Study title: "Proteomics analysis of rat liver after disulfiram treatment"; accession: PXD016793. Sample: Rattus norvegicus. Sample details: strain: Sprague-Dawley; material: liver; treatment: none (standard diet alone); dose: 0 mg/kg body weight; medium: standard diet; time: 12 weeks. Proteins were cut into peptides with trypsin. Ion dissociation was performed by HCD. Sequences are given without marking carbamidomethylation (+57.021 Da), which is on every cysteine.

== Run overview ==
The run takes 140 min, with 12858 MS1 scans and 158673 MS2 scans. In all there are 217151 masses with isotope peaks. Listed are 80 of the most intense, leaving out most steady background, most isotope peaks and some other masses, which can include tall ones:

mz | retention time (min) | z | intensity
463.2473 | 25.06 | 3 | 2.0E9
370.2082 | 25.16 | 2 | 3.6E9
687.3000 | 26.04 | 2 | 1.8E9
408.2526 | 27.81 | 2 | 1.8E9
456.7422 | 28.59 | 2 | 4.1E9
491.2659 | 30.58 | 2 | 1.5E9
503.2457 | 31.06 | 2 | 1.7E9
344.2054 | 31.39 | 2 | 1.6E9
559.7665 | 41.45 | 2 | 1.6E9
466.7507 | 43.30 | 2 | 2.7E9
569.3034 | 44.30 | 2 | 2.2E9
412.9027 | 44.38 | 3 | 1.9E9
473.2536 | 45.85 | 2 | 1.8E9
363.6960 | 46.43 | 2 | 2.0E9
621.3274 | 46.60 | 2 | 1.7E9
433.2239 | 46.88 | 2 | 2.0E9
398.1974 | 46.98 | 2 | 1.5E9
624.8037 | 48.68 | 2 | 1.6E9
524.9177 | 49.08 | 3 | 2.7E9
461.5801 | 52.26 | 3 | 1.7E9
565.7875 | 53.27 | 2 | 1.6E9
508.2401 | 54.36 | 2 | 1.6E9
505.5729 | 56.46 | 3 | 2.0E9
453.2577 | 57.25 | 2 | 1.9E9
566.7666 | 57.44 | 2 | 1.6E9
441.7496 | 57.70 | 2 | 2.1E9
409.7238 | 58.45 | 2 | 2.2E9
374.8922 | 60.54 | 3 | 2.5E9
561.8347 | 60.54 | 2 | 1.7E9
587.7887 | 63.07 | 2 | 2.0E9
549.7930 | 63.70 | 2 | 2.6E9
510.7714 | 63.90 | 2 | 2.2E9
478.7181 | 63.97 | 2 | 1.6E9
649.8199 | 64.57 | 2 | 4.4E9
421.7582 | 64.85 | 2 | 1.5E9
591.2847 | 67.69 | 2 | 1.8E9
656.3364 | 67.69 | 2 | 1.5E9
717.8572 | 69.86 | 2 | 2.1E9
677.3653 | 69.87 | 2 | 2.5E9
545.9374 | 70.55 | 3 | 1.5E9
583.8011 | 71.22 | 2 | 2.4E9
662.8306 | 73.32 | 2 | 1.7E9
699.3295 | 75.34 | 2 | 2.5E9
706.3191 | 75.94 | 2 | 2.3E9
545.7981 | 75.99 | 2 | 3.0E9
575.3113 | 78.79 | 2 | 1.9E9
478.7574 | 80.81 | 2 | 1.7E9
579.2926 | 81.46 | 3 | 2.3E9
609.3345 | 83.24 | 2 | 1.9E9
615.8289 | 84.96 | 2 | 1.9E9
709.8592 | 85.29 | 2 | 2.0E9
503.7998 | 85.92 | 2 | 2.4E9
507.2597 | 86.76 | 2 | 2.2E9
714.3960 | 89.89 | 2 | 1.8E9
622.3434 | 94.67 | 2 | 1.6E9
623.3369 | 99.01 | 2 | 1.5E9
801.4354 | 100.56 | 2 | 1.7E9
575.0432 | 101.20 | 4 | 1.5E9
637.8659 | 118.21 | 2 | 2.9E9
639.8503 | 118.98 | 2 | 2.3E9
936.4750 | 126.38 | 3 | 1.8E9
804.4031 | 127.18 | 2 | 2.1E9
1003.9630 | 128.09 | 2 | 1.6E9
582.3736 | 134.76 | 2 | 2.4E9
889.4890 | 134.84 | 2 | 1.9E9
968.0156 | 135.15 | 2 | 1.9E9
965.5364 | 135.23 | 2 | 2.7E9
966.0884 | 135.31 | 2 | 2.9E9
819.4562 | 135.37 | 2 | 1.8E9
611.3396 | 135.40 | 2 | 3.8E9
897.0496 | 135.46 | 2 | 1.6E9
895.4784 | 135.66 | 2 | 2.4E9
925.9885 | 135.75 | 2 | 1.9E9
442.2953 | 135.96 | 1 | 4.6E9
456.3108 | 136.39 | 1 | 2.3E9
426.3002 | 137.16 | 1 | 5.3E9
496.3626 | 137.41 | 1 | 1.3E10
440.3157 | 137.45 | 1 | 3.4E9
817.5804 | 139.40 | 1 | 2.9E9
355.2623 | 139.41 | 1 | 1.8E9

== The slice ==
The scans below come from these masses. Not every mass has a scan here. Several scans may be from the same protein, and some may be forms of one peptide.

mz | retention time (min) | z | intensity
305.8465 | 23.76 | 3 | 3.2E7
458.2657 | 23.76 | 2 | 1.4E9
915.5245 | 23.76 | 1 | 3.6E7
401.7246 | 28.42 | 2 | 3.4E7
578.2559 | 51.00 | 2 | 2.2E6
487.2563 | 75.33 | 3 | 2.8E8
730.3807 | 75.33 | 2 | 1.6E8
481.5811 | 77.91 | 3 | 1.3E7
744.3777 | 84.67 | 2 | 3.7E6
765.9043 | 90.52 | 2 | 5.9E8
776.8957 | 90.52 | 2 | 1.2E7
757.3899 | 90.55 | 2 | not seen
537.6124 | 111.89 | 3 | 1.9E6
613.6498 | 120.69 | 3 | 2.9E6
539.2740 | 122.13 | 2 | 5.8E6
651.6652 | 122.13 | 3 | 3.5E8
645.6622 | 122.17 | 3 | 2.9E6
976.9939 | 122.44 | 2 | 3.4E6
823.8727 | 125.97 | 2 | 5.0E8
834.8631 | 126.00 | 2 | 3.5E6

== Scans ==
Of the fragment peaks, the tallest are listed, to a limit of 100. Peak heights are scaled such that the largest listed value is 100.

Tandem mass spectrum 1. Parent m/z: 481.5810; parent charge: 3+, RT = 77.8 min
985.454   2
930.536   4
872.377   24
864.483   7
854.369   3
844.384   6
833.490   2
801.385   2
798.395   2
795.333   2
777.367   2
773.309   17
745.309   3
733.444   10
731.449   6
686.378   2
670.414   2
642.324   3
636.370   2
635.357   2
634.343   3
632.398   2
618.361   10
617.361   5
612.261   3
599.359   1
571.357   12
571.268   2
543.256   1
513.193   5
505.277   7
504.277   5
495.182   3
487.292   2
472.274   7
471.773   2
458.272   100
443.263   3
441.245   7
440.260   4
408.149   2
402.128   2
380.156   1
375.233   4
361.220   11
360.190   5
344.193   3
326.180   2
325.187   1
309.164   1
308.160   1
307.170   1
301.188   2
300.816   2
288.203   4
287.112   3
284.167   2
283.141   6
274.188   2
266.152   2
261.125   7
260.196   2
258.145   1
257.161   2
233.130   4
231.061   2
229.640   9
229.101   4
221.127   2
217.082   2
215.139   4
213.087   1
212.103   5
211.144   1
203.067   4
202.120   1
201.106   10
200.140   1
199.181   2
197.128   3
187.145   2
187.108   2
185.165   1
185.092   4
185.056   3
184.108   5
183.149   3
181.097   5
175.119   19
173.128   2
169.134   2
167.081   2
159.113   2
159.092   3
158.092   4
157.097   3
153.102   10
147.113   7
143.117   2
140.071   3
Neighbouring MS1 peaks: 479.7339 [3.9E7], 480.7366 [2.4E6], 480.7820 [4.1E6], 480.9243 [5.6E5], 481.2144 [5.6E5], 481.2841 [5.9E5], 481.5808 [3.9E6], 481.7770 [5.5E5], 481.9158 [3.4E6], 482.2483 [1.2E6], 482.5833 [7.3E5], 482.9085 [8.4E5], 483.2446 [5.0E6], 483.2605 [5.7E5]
Plausible peptides: {"DDN[Ammonia-loss]GKPYVLPSVR": "70%"}
Explained peaks: int. PS-CO (157.097) | y1-NH3 (158.092) | int. SV-CO (159.113) | int. PS-H2O (167.081) | y1 (175.119) | int. LP-CO (183.149) | int. PS (185.092) | int. SV (187.108) | a2 (203.067) | int. LP (211.144) | y4-NH3^2 (221.127) | y4^2 (229.640) | b2 (231.061) | int. PY-CO (233.130) | y2-NH3 (257.161) | int. PY (261.125) | y2 (274.188) | int. N[Ammonia-loss]GK (283.141) | y3-NH3 (344.193) | int. PYV (360.190) | y3 (361.220) | y4-H2O (440.260) | y4-NH3 (441.245) | y4 (458.272) | b5-H2O (495.182) | b5 (513.193) | y5 (571.357) | y6 (670.414) | a7 (745.309) | b7 (773.309) | y7 (833.490) | a8 (844.384) | b8-H2O (854.369) | b8 (872.377) | y8 (930.536) | b9 (985.454)

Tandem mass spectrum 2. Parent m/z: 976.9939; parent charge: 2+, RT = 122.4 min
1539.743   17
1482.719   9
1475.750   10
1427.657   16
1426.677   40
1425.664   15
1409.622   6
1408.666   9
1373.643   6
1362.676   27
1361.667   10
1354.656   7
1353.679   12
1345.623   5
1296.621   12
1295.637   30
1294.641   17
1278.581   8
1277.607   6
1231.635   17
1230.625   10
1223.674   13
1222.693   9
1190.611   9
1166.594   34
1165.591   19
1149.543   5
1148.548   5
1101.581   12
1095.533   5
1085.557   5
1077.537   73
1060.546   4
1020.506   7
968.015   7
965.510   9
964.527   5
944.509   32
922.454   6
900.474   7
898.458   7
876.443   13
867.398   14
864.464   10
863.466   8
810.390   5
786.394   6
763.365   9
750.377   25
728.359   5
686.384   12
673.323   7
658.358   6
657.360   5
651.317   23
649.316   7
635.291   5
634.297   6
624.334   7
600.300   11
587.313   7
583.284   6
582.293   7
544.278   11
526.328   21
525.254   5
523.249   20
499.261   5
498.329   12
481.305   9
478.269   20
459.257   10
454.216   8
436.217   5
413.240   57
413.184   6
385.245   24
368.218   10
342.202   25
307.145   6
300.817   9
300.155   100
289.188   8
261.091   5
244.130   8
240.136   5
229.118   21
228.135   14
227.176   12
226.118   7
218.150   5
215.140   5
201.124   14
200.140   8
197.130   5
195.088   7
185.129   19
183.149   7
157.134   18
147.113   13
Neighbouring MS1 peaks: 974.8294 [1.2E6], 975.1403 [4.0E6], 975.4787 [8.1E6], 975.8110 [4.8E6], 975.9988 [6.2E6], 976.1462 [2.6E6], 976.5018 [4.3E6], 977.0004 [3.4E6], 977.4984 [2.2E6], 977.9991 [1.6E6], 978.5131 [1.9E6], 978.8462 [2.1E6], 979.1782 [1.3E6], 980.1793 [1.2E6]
Plausible peptides: {"NLDKEYLPIGGLADFCK": "99%"}
Explained peaks: y1 (147.113) | a2 (200.140) | b2 (228.135) | y2 (307.145) | y3 (454.216) | b5-H2O (582.293) | y11-NH3^2 (587.313) | b5 (600.300) | b12^2 (657.360) | b14^2 (750.377) | b6 (763.365) | y7 (810.390) | y8 (867.398) | b7 (876.443) | y10 (1077.537) | y11 (1190.611) | y12 (1353.679) | y13 (1482.719)
Probable second peptide in the scan: ALDLLMESNTIVQSM[Oxidation]AAK (2+), giving b2 (185.129) | y2 (218.150) | y3 (289.188) | b3 (300.155) | b4 (413.240) | b5 (526.328) | y6 (651.317) | y8 (863.466) | y11 (1165.591) | y12 (1294.641) | y13 (1425.664)

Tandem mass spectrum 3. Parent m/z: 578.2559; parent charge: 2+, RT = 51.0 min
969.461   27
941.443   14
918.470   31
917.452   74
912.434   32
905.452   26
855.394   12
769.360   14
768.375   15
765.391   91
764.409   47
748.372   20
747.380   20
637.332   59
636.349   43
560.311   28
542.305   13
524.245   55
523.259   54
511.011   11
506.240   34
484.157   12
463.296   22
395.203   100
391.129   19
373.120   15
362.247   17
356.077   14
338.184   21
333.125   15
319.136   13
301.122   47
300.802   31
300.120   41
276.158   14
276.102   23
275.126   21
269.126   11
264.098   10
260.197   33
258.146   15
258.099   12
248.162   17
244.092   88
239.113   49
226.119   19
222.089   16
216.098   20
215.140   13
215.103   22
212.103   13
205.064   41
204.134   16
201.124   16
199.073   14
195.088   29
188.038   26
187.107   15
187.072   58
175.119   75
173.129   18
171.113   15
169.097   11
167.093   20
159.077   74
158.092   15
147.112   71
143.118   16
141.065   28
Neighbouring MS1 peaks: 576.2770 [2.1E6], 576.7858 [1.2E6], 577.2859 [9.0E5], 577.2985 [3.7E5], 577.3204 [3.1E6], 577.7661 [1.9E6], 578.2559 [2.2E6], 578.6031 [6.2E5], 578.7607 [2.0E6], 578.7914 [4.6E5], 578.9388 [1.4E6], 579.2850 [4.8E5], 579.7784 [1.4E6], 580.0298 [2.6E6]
Plausible peptides: {"DAGM[Oxidation]QLQ[Deamidated]GYR": "75%", "DAGM[Oxidation]Q[Deamidated]LQGYR": "20%"}
Explained peaks under the best match: y1-NH3 (158.092) | a2 (159.077) | y1 (175.119) | b2 (187.072) | a3 (216.098) | b3 (244.092) | int. AGM[Oxidation] (276.102) | int. GM[Oxidation]Q (333.125) | y2 (338.184) | b4-H2O (373.120) | b4 (391.129) | y3 (395.203) | y4-H2O (506.240) | y4 (524.245) | y5 (637.332) | y6-NH3 (748.372) | y6 (765.391) | y8-CH4SO (905.452) | y7 (912.434) | y8 (969.461)

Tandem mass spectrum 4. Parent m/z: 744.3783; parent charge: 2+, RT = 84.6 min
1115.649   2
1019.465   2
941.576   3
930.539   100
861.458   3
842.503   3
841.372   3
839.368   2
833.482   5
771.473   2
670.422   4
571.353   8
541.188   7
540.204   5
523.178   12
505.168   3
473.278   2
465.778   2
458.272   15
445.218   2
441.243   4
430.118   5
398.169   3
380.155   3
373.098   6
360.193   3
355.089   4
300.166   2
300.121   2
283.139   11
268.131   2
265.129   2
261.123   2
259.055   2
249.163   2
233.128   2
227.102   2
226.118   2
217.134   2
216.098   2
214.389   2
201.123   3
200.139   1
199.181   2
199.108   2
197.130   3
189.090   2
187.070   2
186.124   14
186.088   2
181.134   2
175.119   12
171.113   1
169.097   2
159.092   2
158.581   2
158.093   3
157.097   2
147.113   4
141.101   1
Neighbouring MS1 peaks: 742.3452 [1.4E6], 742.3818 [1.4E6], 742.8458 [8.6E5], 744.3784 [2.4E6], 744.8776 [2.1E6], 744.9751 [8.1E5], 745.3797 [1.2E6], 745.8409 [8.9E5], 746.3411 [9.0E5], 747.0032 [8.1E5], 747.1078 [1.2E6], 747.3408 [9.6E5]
Plausible peptides: {"[Formyl]-DDNGKPYVLPSVR": "90%"}
Explained peaks: y1-NH3 (158.093) | y1 (175.119) | int. GK (186.124) | int. PY-CO (233.128) | b2 (259.055) | int. PY (261.123) | int. NGK (300.166) | b3-H2O (355.089) | int. PYV (360.193) | b3 (373.098) | b4 (430.118) | y4-NH3 (441.243) | y4 (458.272) | y8^2 (465.778) | b5-H2O (540.204) | b5-NH3 (541.188) | y5 (571.353) | y6 (670.422) | y7 (833.482) | y8 (930.539) | y10 (1115.649)

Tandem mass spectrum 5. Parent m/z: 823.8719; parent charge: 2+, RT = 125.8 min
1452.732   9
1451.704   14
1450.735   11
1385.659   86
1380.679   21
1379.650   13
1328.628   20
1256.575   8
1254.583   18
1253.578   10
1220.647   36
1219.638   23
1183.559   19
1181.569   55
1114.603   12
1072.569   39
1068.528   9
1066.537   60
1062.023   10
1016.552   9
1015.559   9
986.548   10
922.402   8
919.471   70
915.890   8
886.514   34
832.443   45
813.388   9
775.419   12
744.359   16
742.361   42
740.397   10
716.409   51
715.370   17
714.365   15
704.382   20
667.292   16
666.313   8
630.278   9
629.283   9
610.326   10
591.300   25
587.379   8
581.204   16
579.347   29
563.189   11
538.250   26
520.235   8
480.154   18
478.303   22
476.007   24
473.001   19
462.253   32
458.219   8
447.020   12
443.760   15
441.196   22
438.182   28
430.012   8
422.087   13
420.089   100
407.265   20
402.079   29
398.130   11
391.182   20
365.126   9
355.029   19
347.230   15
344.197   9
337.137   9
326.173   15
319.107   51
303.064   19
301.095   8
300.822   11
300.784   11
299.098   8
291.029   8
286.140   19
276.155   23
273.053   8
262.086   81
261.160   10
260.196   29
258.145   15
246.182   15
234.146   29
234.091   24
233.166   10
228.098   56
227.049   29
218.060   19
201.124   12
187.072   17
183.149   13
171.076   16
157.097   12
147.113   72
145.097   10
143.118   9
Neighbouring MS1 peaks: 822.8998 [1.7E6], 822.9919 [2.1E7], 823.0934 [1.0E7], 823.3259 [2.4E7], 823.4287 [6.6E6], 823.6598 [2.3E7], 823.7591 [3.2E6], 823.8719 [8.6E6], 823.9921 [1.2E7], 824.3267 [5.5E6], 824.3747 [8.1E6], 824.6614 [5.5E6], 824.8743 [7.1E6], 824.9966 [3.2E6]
Plausible peptides: {"TCGFDFSGALEDISK": "99%"}
Explained peaks: y1 (147.113) | a2 (234.091) | y2 (234.146) | b2 (262.086) | b3-H2O (301.095) | b3 (319.107) | y3 (347.230) | int. CGF (365.126) | y4 (462.253) | int. CGFD (480.154) | b5-H2O (563.189) | b5 (581.204) | y5 (591.300) | y6 (704.382) | y7 (775.419) | y8 (832.443) | y9 (919.471) | y10 (1066.537) | y11 (1181.569) | y12 (1328.628) | y13 (1385.659)

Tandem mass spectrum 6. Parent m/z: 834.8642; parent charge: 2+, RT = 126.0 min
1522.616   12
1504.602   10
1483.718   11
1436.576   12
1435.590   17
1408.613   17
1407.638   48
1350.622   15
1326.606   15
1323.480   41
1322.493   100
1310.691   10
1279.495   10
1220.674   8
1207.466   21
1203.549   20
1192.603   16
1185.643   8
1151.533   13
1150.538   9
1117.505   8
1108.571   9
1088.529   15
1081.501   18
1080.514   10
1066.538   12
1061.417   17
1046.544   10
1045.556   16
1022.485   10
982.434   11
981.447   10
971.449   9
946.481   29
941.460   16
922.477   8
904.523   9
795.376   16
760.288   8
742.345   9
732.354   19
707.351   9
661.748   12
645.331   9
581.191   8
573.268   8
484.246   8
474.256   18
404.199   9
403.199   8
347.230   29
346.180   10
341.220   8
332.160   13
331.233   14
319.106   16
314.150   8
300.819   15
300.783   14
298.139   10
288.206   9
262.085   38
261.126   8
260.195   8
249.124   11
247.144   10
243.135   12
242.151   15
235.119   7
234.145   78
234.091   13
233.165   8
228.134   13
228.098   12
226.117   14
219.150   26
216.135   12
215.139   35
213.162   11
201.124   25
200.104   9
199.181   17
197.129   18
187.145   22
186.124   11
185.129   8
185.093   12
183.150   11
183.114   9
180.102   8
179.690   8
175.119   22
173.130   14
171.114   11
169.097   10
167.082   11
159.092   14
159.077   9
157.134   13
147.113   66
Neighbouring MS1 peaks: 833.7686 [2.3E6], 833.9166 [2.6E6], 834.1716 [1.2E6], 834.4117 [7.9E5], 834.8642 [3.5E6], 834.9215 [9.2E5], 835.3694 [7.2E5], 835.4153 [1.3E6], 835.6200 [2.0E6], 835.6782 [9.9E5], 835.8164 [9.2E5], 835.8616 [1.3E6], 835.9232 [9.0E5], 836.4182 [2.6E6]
Relative to scan 5, this peptide measures about 21.98 Da heavier. Recurring here: scan 5's b2, b3, b5, y1, y2 and y3. Moved by the same mass: scan 5's y4 to 484.246, y9 to 941.460, y10 to 1088.529, y11 to 1203.549, y12 to 1350.622.
Plausible peptides: {"TCGFDFSGALEDISK plus a sodium ion in place of a proton (+21.982 Da), site not determined": "90%"}
Explained peaks: y1 (147.113) | y2-H2O (216.135) | a2 (234.091) | y2 (234.145) | int. GAL (242.151) | b2 (262.085) | b3 (319.106) | y3 (347.230) | y4 (484.246) | b5 (581.191) | y9 (941.460) | y10 (1088.529) | y11 (1203.549) | b12 (1322.493) | y12 (1350.622) | y13 (1407.638) | b13 (1435.590) | b14-H2O (1504.602) | b14 (1522.616)

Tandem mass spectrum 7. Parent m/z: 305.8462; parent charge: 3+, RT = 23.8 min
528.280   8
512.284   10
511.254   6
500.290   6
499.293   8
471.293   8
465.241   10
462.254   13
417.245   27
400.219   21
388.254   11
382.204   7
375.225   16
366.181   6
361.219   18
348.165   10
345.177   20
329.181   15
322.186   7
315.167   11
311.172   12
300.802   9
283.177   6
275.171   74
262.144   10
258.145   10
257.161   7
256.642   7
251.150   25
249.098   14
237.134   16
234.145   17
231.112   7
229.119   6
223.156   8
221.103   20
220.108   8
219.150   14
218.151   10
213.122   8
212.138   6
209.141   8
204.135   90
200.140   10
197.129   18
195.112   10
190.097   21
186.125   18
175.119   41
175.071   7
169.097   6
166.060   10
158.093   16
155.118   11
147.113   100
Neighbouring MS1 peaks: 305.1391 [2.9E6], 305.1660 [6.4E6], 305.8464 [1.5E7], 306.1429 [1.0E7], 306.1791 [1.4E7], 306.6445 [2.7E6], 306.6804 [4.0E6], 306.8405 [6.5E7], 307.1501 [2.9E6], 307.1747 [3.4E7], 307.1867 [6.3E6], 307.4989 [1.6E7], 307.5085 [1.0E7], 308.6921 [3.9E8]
Plausible peptides: {"KAEAQIAGK": "99%"}
Explained peaks: y1 (147.113) | y2-H2O (186.125) | b2 (200.140) | y2 (204.135) | y3-H2O (257.161) | y3-NH3 (258.145) | y3 (275.171) | b3-H2O (311.172) | b3 (329.181) | b4-H2O (382.204) | y4 (388.254) | b4 (400.219) | y5-NH3 (499.293) | b5-NH3 (511.254) | b5 (528.280)

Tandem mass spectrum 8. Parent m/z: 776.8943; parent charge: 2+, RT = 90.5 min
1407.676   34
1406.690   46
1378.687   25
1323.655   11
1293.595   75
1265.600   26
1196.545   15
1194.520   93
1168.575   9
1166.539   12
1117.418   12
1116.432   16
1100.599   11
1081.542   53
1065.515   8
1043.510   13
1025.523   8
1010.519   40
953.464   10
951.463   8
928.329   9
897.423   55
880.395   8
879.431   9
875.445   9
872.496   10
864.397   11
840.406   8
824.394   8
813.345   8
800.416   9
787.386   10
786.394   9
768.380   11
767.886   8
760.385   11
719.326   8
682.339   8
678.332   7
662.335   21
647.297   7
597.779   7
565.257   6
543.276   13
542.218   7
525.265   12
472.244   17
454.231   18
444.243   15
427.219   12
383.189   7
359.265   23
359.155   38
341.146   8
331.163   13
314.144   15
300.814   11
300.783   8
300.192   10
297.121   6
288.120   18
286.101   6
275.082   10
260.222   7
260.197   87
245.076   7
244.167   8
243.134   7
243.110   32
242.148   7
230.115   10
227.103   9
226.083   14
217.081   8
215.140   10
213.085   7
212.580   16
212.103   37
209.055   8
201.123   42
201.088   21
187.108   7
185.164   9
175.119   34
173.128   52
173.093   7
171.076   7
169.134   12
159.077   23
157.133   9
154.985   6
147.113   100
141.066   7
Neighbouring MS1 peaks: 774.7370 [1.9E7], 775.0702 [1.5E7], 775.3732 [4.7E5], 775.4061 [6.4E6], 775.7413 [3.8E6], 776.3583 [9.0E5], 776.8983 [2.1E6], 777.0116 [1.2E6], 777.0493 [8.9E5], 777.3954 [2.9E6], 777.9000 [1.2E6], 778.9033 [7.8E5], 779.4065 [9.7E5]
Plausible peptides: {"ASAELALGENSEVLK with a sodium ion in place of a proton (+21.982 Da) (unlocalised)": "90%"}
Explained peaks: b2-H2O (141.066) | y1 (147.113) | b2 (159.077) | int. AE-CO (173.093) | int. AE (201.088) | b3-H2O (212.103) | int. EL-CO (215.140) | b3 (230.115) | int. ALG (242.148) | int. EL (243.134) | y2 (260.197) | int. SAE (288.120) | a4 (331.163) | b4-H2O (341.146) | b4 (359.155) | y3 (359.265) | a5 (444.243) | b5-H2O (454.231) | b5 (472.244) | b6-H2O (525.265) | b6 (543.276) | y12^2 (662.335) | p-H2O^2 (767.886) | p-NH3^2 (768.380) | y7 (840.406) | y8-H2O (879.431) | y8-NH3 (880.395) | y8 (897.423) | y9 (1010.519) | b11 (1043.510) | y10 (1081.542) | b12 (1194.520) | a13 (1265.600) | b13 (1293.595) | y12 (1323.655) | a14 (1378.687) | b14 (1406.690)

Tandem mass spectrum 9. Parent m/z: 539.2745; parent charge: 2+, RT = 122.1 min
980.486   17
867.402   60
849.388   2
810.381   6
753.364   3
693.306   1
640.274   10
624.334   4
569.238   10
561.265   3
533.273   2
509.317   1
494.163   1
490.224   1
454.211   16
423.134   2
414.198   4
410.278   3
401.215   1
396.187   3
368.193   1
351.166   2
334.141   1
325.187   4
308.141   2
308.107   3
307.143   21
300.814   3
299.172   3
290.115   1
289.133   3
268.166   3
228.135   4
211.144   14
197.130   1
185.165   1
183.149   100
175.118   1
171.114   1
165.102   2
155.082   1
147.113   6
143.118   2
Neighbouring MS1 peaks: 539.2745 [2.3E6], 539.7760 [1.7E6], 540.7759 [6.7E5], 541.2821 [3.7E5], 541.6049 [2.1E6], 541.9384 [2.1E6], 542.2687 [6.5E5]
Compared with scan 2, this peptide measures about 875.44 Da lighter. The peaks in common include that scan's y1, y2, y3, y7 and y8.
Plausible peptides: {"PIGGLADFCK": "99%"}
Explained peaks: int. IG-CO (143.118) | y1 (147.113) | int. IG (171.114) | a2 (183.149) | b2 (211.144) | int. IGG (228.135) | b3 (268.166) | y2-H2O (289.133) | y2-NH3 (290.115) | int. GGLA (299.172) | y2 (307.143) | int. FC (308.107) | b4 (325.187) | int. ADF (334.141) | int. DFC (423.134) | y3 (454.211) | y4 (569.238) | b7 (624.334) | y5 (640.274) | y6 (753.364) | y7 (810.381) | y8-H2O (849.388) | y8 (867.402) | y9 (980.486)

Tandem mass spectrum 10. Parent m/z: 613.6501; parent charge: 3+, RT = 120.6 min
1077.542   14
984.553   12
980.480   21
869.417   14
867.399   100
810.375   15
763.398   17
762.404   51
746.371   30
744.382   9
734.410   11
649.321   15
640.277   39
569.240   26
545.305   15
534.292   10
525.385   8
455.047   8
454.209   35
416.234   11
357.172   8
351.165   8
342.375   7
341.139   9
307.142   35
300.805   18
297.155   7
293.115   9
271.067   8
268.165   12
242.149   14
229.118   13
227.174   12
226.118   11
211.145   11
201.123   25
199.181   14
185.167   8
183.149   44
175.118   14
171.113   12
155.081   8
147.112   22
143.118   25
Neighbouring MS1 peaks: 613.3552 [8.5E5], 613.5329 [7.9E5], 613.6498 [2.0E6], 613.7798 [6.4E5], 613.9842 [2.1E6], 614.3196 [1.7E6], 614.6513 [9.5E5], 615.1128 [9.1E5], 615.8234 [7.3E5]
Against scan 2, the neutral mass is about 114.04 Da lighter. Recurring here: that scan's y1, y2, y3, y7, y8 and y10. Shifted by that mass: that scan's b6 to 649.321 (b5 here), b7 to 762.404 (b6 here).
Plausible peptides: {"LDKEYLPIGGLADFCK": "99%"}
Explained peaks: int. IG-CO (143.118) | y1 (147.112) | int. IG (171.113) | int. LP-CO (183.149) | a2 (201.123) | int. LP (211.145) | b2 (229.118) | int. GLA (242.149) | int. PIG (268.165) | int. EY (293.115) | y2 (307.142) | y3 (454.209) | int. KEYL (534.292) | y4 (569.240) | y5 (640.277) | b5 (649.321) | a6 (734.410) | b6-H2O (744.382) | b6 (762.404) | y7 (810.375) | y8 (867.399) | y9 (980.480) | y10 (1077.542)

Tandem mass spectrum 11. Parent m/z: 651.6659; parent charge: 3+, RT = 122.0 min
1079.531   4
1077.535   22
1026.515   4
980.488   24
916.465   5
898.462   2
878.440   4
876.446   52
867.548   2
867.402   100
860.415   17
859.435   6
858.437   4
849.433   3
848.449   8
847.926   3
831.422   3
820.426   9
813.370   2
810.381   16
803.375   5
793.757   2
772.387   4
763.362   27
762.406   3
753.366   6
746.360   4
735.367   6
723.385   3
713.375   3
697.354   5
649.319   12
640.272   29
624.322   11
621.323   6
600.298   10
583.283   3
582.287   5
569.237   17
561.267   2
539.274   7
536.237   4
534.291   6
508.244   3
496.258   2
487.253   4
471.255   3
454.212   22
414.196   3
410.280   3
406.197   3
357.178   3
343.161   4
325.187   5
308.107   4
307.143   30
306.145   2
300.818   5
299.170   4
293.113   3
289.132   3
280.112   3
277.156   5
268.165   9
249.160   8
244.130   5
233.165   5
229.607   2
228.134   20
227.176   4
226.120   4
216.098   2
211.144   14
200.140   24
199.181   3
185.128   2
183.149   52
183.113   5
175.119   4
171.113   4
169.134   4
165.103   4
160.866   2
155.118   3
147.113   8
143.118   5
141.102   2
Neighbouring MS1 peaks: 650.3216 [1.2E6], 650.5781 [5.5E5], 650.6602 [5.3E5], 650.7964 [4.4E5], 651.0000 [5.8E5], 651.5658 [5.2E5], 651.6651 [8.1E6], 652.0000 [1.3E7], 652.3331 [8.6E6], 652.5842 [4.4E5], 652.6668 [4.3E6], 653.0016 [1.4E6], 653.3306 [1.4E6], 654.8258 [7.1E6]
The same neutral mass as scan 2, at another charge and at about the same time. Shared peaks include that scan's b6, b7, y1, y2, y3, y7, y8 and y10.
Plausible peptides: {"NLDKEYLPIGGLADFCK": "99%"}
Explained peaks: int. IG-CO (143.118) | y1 (147.113) | int. IG (171.113) | int. LP-CO (183.149) | int. LA (185.128) | a2 (200.140) | int. LP (211.144) | b2 (228.134) | int. DK (244.130) | int. YL-CO (249.160) | int. PIG (268.165) | int. YL (277.156) | int. FC-CO (280.112) | y2-H2O (289.132) | int. EY (293.113) | int. GGLA (299.170) | y2 (307.143) | int. FC (308.107) | int. PIGG (325.187) | b3 (343.161) | int. GLAD (357.178) | int. EYL (406.197) | y3 (454.212) | b4 (471.255) | b8^2 (487.253) | int. KEYL (534.291) | int. DKEY (536.237) | y10^2 (539.274) | y4 (569.237) | b5-H2O (582.287) | b5 (600.298) | y5 (640.272) | a6 (735.367) | y6 (753.366) | b6 (763.362) | y7 (810.381) | a7 (848.449) | b7-H2O (858.437) | y8 (867.402) | b7 (876.446) | y9 (980.488) | y10 (1077.535)

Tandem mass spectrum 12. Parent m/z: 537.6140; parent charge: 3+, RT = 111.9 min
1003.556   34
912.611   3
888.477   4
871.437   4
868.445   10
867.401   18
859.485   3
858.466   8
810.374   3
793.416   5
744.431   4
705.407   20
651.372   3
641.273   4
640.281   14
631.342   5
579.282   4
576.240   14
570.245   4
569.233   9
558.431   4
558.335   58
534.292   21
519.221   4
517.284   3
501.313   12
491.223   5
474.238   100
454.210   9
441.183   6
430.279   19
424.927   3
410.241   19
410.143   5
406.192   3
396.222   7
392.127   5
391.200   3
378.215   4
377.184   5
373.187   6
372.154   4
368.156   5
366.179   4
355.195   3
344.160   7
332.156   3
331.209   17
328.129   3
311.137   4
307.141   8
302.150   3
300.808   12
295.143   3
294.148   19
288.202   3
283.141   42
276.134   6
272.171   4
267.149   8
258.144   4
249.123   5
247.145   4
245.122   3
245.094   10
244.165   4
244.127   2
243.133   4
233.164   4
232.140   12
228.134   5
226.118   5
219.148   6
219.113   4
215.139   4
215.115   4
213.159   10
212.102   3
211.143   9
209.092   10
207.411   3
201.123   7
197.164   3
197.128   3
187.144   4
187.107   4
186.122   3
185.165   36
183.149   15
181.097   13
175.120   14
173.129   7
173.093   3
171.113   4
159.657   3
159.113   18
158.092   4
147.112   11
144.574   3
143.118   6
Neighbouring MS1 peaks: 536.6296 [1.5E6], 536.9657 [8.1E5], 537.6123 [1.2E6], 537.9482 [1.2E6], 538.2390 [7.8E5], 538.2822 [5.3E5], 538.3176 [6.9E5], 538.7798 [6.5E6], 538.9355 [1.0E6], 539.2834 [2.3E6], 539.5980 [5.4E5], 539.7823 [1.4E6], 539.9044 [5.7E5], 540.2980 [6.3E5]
Against scan 10, this peptide measures about 228.11 Da lighter. Shared peaks include that scan's y1, y2, y3, y4, y5, y7 and y8. Shifted by that mass: that scan's b6 to 534.292 (b4 here).
Plausible peptides: {"KEYLPIGGLADFCK": "90%"}
Explained peaks: y1 (147.112) | b2 (258.144) | y2 (307.141) | y6^2 (377.184) | y3 (454.210) | b4 (534.292) | y4 (569.233) | b5 (631.342) | y5 (640.281) | b6 (744.431) | y7 (810.374) | b8 (858.466) | y8 (867.401)

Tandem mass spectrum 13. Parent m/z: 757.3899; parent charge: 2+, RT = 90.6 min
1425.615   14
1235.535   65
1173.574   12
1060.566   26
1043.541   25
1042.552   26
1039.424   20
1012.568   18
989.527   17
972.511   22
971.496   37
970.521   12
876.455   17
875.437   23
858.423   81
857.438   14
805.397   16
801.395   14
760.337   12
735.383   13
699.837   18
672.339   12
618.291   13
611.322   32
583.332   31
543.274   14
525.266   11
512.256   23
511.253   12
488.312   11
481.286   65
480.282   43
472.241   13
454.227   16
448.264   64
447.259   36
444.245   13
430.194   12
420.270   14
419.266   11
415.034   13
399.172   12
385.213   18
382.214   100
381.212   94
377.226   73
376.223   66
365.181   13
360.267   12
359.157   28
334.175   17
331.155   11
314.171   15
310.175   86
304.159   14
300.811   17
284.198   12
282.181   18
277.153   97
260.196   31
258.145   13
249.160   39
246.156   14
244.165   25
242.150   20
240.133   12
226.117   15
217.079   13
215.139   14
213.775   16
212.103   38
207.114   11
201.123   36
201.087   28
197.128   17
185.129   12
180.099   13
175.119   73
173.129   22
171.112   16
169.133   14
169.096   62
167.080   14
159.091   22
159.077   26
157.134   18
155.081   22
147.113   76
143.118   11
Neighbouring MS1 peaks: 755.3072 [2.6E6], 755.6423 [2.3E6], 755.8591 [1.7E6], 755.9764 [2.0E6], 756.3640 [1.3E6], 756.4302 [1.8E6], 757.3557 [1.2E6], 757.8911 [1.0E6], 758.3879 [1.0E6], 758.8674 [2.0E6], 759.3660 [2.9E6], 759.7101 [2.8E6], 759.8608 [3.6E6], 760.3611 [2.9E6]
Compared with scan 8, the neutral mass is about 39.01 Da lighter. The peaks in common include that scan's b2, b4, b5, b6, y1 and y2. Moved by the same mass: scan 8's y7 to 801.395, y8 to 858.423, y9 to 971.496, y10 to 1042.552.
Plausible peptides: {"ASAELALGEN[Ammonia-loss]SEVLK": "70%"}
Explained peaks: y1 (147.113) | b2 (159.077) | b3-H2O (212.103) | y2 (260.196) | b4 (359.157) | a5 (444.245) | b5-H2O (454.227) | b5 (472.241) | y4 (488.312) | b6-H2O (525.266) | b6 (543.274) | y7 (801.395) | y8 (858.423) | y9 (971.496) | y10 (1042.552)

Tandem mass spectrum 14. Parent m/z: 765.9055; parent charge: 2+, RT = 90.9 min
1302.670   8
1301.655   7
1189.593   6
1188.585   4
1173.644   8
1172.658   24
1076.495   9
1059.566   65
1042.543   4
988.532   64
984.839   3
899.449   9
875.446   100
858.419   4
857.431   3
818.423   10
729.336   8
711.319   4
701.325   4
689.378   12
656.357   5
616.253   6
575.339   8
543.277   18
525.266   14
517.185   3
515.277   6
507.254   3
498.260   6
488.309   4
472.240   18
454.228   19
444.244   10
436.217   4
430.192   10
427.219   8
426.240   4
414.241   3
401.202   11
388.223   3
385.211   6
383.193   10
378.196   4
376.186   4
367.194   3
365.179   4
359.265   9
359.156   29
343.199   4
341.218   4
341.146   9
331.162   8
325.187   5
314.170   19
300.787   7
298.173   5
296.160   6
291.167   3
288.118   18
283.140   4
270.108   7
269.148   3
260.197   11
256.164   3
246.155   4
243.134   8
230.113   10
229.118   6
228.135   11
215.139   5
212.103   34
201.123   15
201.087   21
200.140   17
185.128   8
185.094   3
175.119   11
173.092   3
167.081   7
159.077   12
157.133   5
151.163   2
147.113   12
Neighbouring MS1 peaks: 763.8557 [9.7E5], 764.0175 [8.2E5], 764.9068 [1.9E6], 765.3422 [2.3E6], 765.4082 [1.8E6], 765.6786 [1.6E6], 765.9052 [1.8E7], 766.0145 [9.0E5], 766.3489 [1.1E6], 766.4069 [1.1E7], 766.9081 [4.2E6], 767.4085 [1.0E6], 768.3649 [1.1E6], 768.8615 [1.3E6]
Compared with scan 8, this peptide measures about 21.98 Da lighter. Recurring here: that scan's b2, b3, b4, b5, b6, y1, y2 and y3. Shifted by that mass: scan 8's y7 to 818.423, y8 to 875.446, y9 to 988.532, y10 to 1059.566.
Plausible peptides: {"ASAELALGENSEVLK": "99%"}
Explained peaks: y1 (147.113) | int. LA-CO (157.133) | b2 (159.077) | int. AE-CO (173.092) | int. LA (185.128) | int. AE (201.087) | int. EV-CO (201.123) | b3-H2O (212.103) | int. EL-CO (215.139) | int. EV (229.118) | b3 (230.113) | int. EL (243.134) | y2 (260.197) | int. SAE-H2O (270.108) | int. SAE (288.118) | int. AEL-H2O (296.160) | int. AEL (314.170) | a4 (331.162) | b4-H2O (341.146) | b4 (359.156) | y3 (359.265) | y7-NH3^2 (401.202) | int. NSEV (430.192) | a5 (444.244) | b5-H2O (454.228) | b5 (472.240) | y4 (488.309) | b6-H2O (525.266) | b6 (543.277) | y5 (575.339) | b7 (656.357) | y6 (689.378) | y7 (818.423) | y8-H2O (857.431) | y8-NH3 (858.419) | y8 (875.446) | y9 (988.532) | y10-NH3 (1042.543) | y10 (1059.566) | y11 (1172.658)

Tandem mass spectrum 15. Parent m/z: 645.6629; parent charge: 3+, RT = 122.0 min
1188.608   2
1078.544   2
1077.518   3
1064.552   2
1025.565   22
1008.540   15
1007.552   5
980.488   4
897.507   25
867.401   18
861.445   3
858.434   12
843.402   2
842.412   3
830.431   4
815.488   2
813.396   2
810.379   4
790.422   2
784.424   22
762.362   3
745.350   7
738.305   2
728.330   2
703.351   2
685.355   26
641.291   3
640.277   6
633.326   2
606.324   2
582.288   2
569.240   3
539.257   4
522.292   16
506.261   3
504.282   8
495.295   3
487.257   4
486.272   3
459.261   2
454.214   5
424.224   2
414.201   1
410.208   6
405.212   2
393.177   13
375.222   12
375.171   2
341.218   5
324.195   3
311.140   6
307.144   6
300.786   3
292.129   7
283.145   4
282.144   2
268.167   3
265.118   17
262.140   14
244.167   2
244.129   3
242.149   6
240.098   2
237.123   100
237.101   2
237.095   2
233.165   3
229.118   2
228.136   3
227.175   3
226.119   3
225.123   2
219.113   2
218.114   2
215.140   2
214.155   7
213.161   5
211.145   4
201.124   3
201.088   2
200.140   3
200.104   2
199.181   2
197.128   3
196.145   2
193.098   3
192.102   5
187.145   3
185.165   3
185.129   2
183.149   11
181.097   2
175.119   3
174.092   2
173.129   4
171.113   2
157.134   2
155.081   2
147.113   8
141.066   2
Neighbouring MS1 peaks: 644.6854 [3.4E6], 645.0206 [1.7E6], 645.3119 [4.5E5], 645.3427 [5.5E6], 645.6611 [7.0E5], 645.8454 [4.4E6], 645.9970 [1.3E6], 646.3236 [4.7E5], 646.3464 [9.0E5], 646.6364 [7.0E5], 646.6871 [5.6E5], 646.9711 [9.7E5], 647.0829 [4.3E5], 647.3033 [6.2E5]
Plausible peptides: {"NLD[Dehydrated]KEYLPIGGLADFCK": "30%", "NLDKE[Dehydrated]YLPIGGLADFCK": "5%"}
Explained peaks under the best match: y1 (147.113) | a2 (200.140) | b2 (228.136) | y2 (307.144) | y3 (454.214) | y4 (569.240) | b5 (582.288) | y5 (640.277) | b6-NH3 (728.330) | b6 (745.350) | y7 (810.379) | b7 (858.434) | y8 (867.401) | y9 (980.488)

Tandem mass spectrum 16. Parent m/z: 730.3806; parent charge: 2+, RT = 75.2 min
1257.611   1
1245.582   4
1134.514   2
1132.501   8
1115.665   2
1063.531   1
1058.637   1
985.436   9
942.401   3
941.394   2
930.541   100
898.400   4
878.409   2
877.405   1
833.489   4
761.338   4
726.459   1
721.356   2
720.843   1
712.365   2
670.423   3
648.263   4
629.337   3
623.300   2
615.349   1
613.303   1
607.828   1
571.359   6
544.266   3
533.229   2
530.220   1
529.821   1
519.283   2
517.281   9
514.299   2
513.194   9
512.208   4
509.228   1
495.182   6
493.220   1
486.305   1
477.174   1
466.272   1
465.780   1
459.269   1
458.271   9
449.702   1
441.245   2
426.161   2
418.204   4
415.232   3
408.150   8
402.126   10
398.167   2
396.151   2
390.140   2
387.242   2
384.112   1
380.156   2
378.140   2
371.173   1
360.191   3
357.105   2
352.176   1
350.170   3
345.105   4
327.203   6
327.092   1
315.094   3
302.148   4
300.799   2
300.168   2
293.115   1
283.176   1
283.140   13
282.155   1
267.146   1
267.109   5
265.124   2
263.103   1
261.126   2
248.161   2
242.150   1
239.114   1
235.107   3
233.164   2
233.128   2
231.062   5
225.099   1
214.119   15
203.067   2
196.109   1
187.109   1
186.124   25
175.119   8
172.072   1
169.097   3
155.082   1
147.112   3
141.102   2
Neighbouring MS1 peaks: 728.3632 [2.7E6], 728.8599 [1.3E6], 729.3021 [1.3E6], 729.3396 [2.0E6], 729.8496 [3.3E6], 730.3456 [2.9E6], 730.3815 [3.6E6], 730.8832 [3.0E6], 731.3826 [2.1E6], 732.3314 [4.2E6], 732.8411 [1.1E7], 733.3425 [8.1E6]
Compared with scan 4, the neutral mass is about 28.00 Da lighter. The peaks in common include scan 4's y1, y4, y5, y6, y7, y8, y8^2 and y10. Moved by the same mass: scan 4's b2 to 231.062, b3 to 345.105, b4 to 402.126.
Plausible peptides: {"DDNGKPYVLPSVR": "99%"}
Explained peaks: int. SV-H2O (169.097) | int. NG (172.072) | y1 (175.119) | int. GK (186.124) | int. SV (187.109) | a2 (203.067) | b2 (231.062) | int. PY-CO (233.128) | int. PY (261.126) | int. GKP (283.176) | int. NGK (300.168) | b3-H2O (327.092) | y6-NH3^2 (327.203) | b3 (345.105) | int. PYV (360.191) | b4-H2O (384.112) | b4 (402.126) | y4-NH3 (441.245) | y4 (458.271) | y8^2 (465.780) | b5-H2O (512.208) | b5-NH3 (513.194) | y9^2 (529.821) | b5 (530.220) | y5 (571.359) | y11^2 (615.349) | y6 (670.423) | y7 (833.489) | y8 (930.541) | y9 (1058.637) | y10 (1115.665)
Probable second peptide in the scan: NVLFSHLDDNER (2+), giving b2 (214.119) | y3 (418.204) | y4 (533.229) | y5 (648.263) | y7 (898.400) | y8 (985.436) | y9 (1132.501) | y10 (1245.582)

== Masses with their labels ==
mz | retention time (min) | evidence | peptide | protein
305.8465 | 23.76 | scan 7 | KAEAQIAGK | Got2
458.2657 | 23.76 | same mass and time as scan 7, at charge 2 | KAEAQIAGK | Got2
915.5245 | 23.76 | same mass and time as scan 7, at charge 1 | KAEAQIAGK | Got2
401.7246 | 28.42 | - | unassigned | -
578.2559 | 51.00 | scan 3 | DAGM[Oxidation]QLQ[Deamidated]GYR (site uncertain) | Got2
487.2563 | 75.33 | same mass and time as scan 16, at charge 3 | DDNGKPYVLPSVR | Got2
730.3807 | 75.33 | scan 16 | DDNGKPYVLPSVR | Got2
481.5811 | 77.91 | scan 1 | DDN[Ammonia-loss]GKPYVLPSVR (uncertain) | Got2, if the peptide is right
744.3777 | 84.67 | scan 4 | [Formyl]-DDNGKPYVLPSVR | Got2
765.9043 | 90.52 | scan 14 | ASAELALGENSEVLK | Got2
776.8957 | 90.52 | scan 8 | ASAELALGENSEVLK plus a sodium ion in place of a proton (+21.982 Da), site not determined | Got2
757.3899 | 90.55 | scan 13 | ASAELALGEN[Ammonia-loss]SEVLK (uncertain) | Got2, if the peptide is right
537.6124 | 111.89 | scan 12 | KEYLPIGGLADFCK | Got2
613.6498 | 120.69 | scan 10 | LDKEYLPIGGLADFCK | Got2
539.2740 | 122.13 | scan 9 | PIGGLADFCK | Got2
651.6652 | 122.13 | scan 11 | NLDKEYLPIGGLADFCK | Got2
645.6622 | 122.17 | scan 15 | NLD[Dehydrated]KEYLPIGGLADFCK (only a guess) | Got2, if the peptide is right
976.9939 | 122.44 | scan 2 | NLDKEYLPIGGLADFCK | Got2
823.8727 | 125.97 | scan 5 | TCGFDFSGALEDISK | Got2
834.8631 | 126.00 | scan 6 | TCGFDFSGALEDISK and a sodium ion in place of a proton (+21.982 Da), position not fixed by the fragments | Got2

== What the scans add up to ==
- Scans 2, 3, 4, 5, 6, 7, 8, 9, 10, 11, 12, 14 and 16: 9 peptides of Aspartate aminotransferase, mitochondrial (Got2, P00507). These scans cover residues 69-122, 171-180 and 186-200 of its 430 residues. Scans 1, 13 and 15 may belong here too.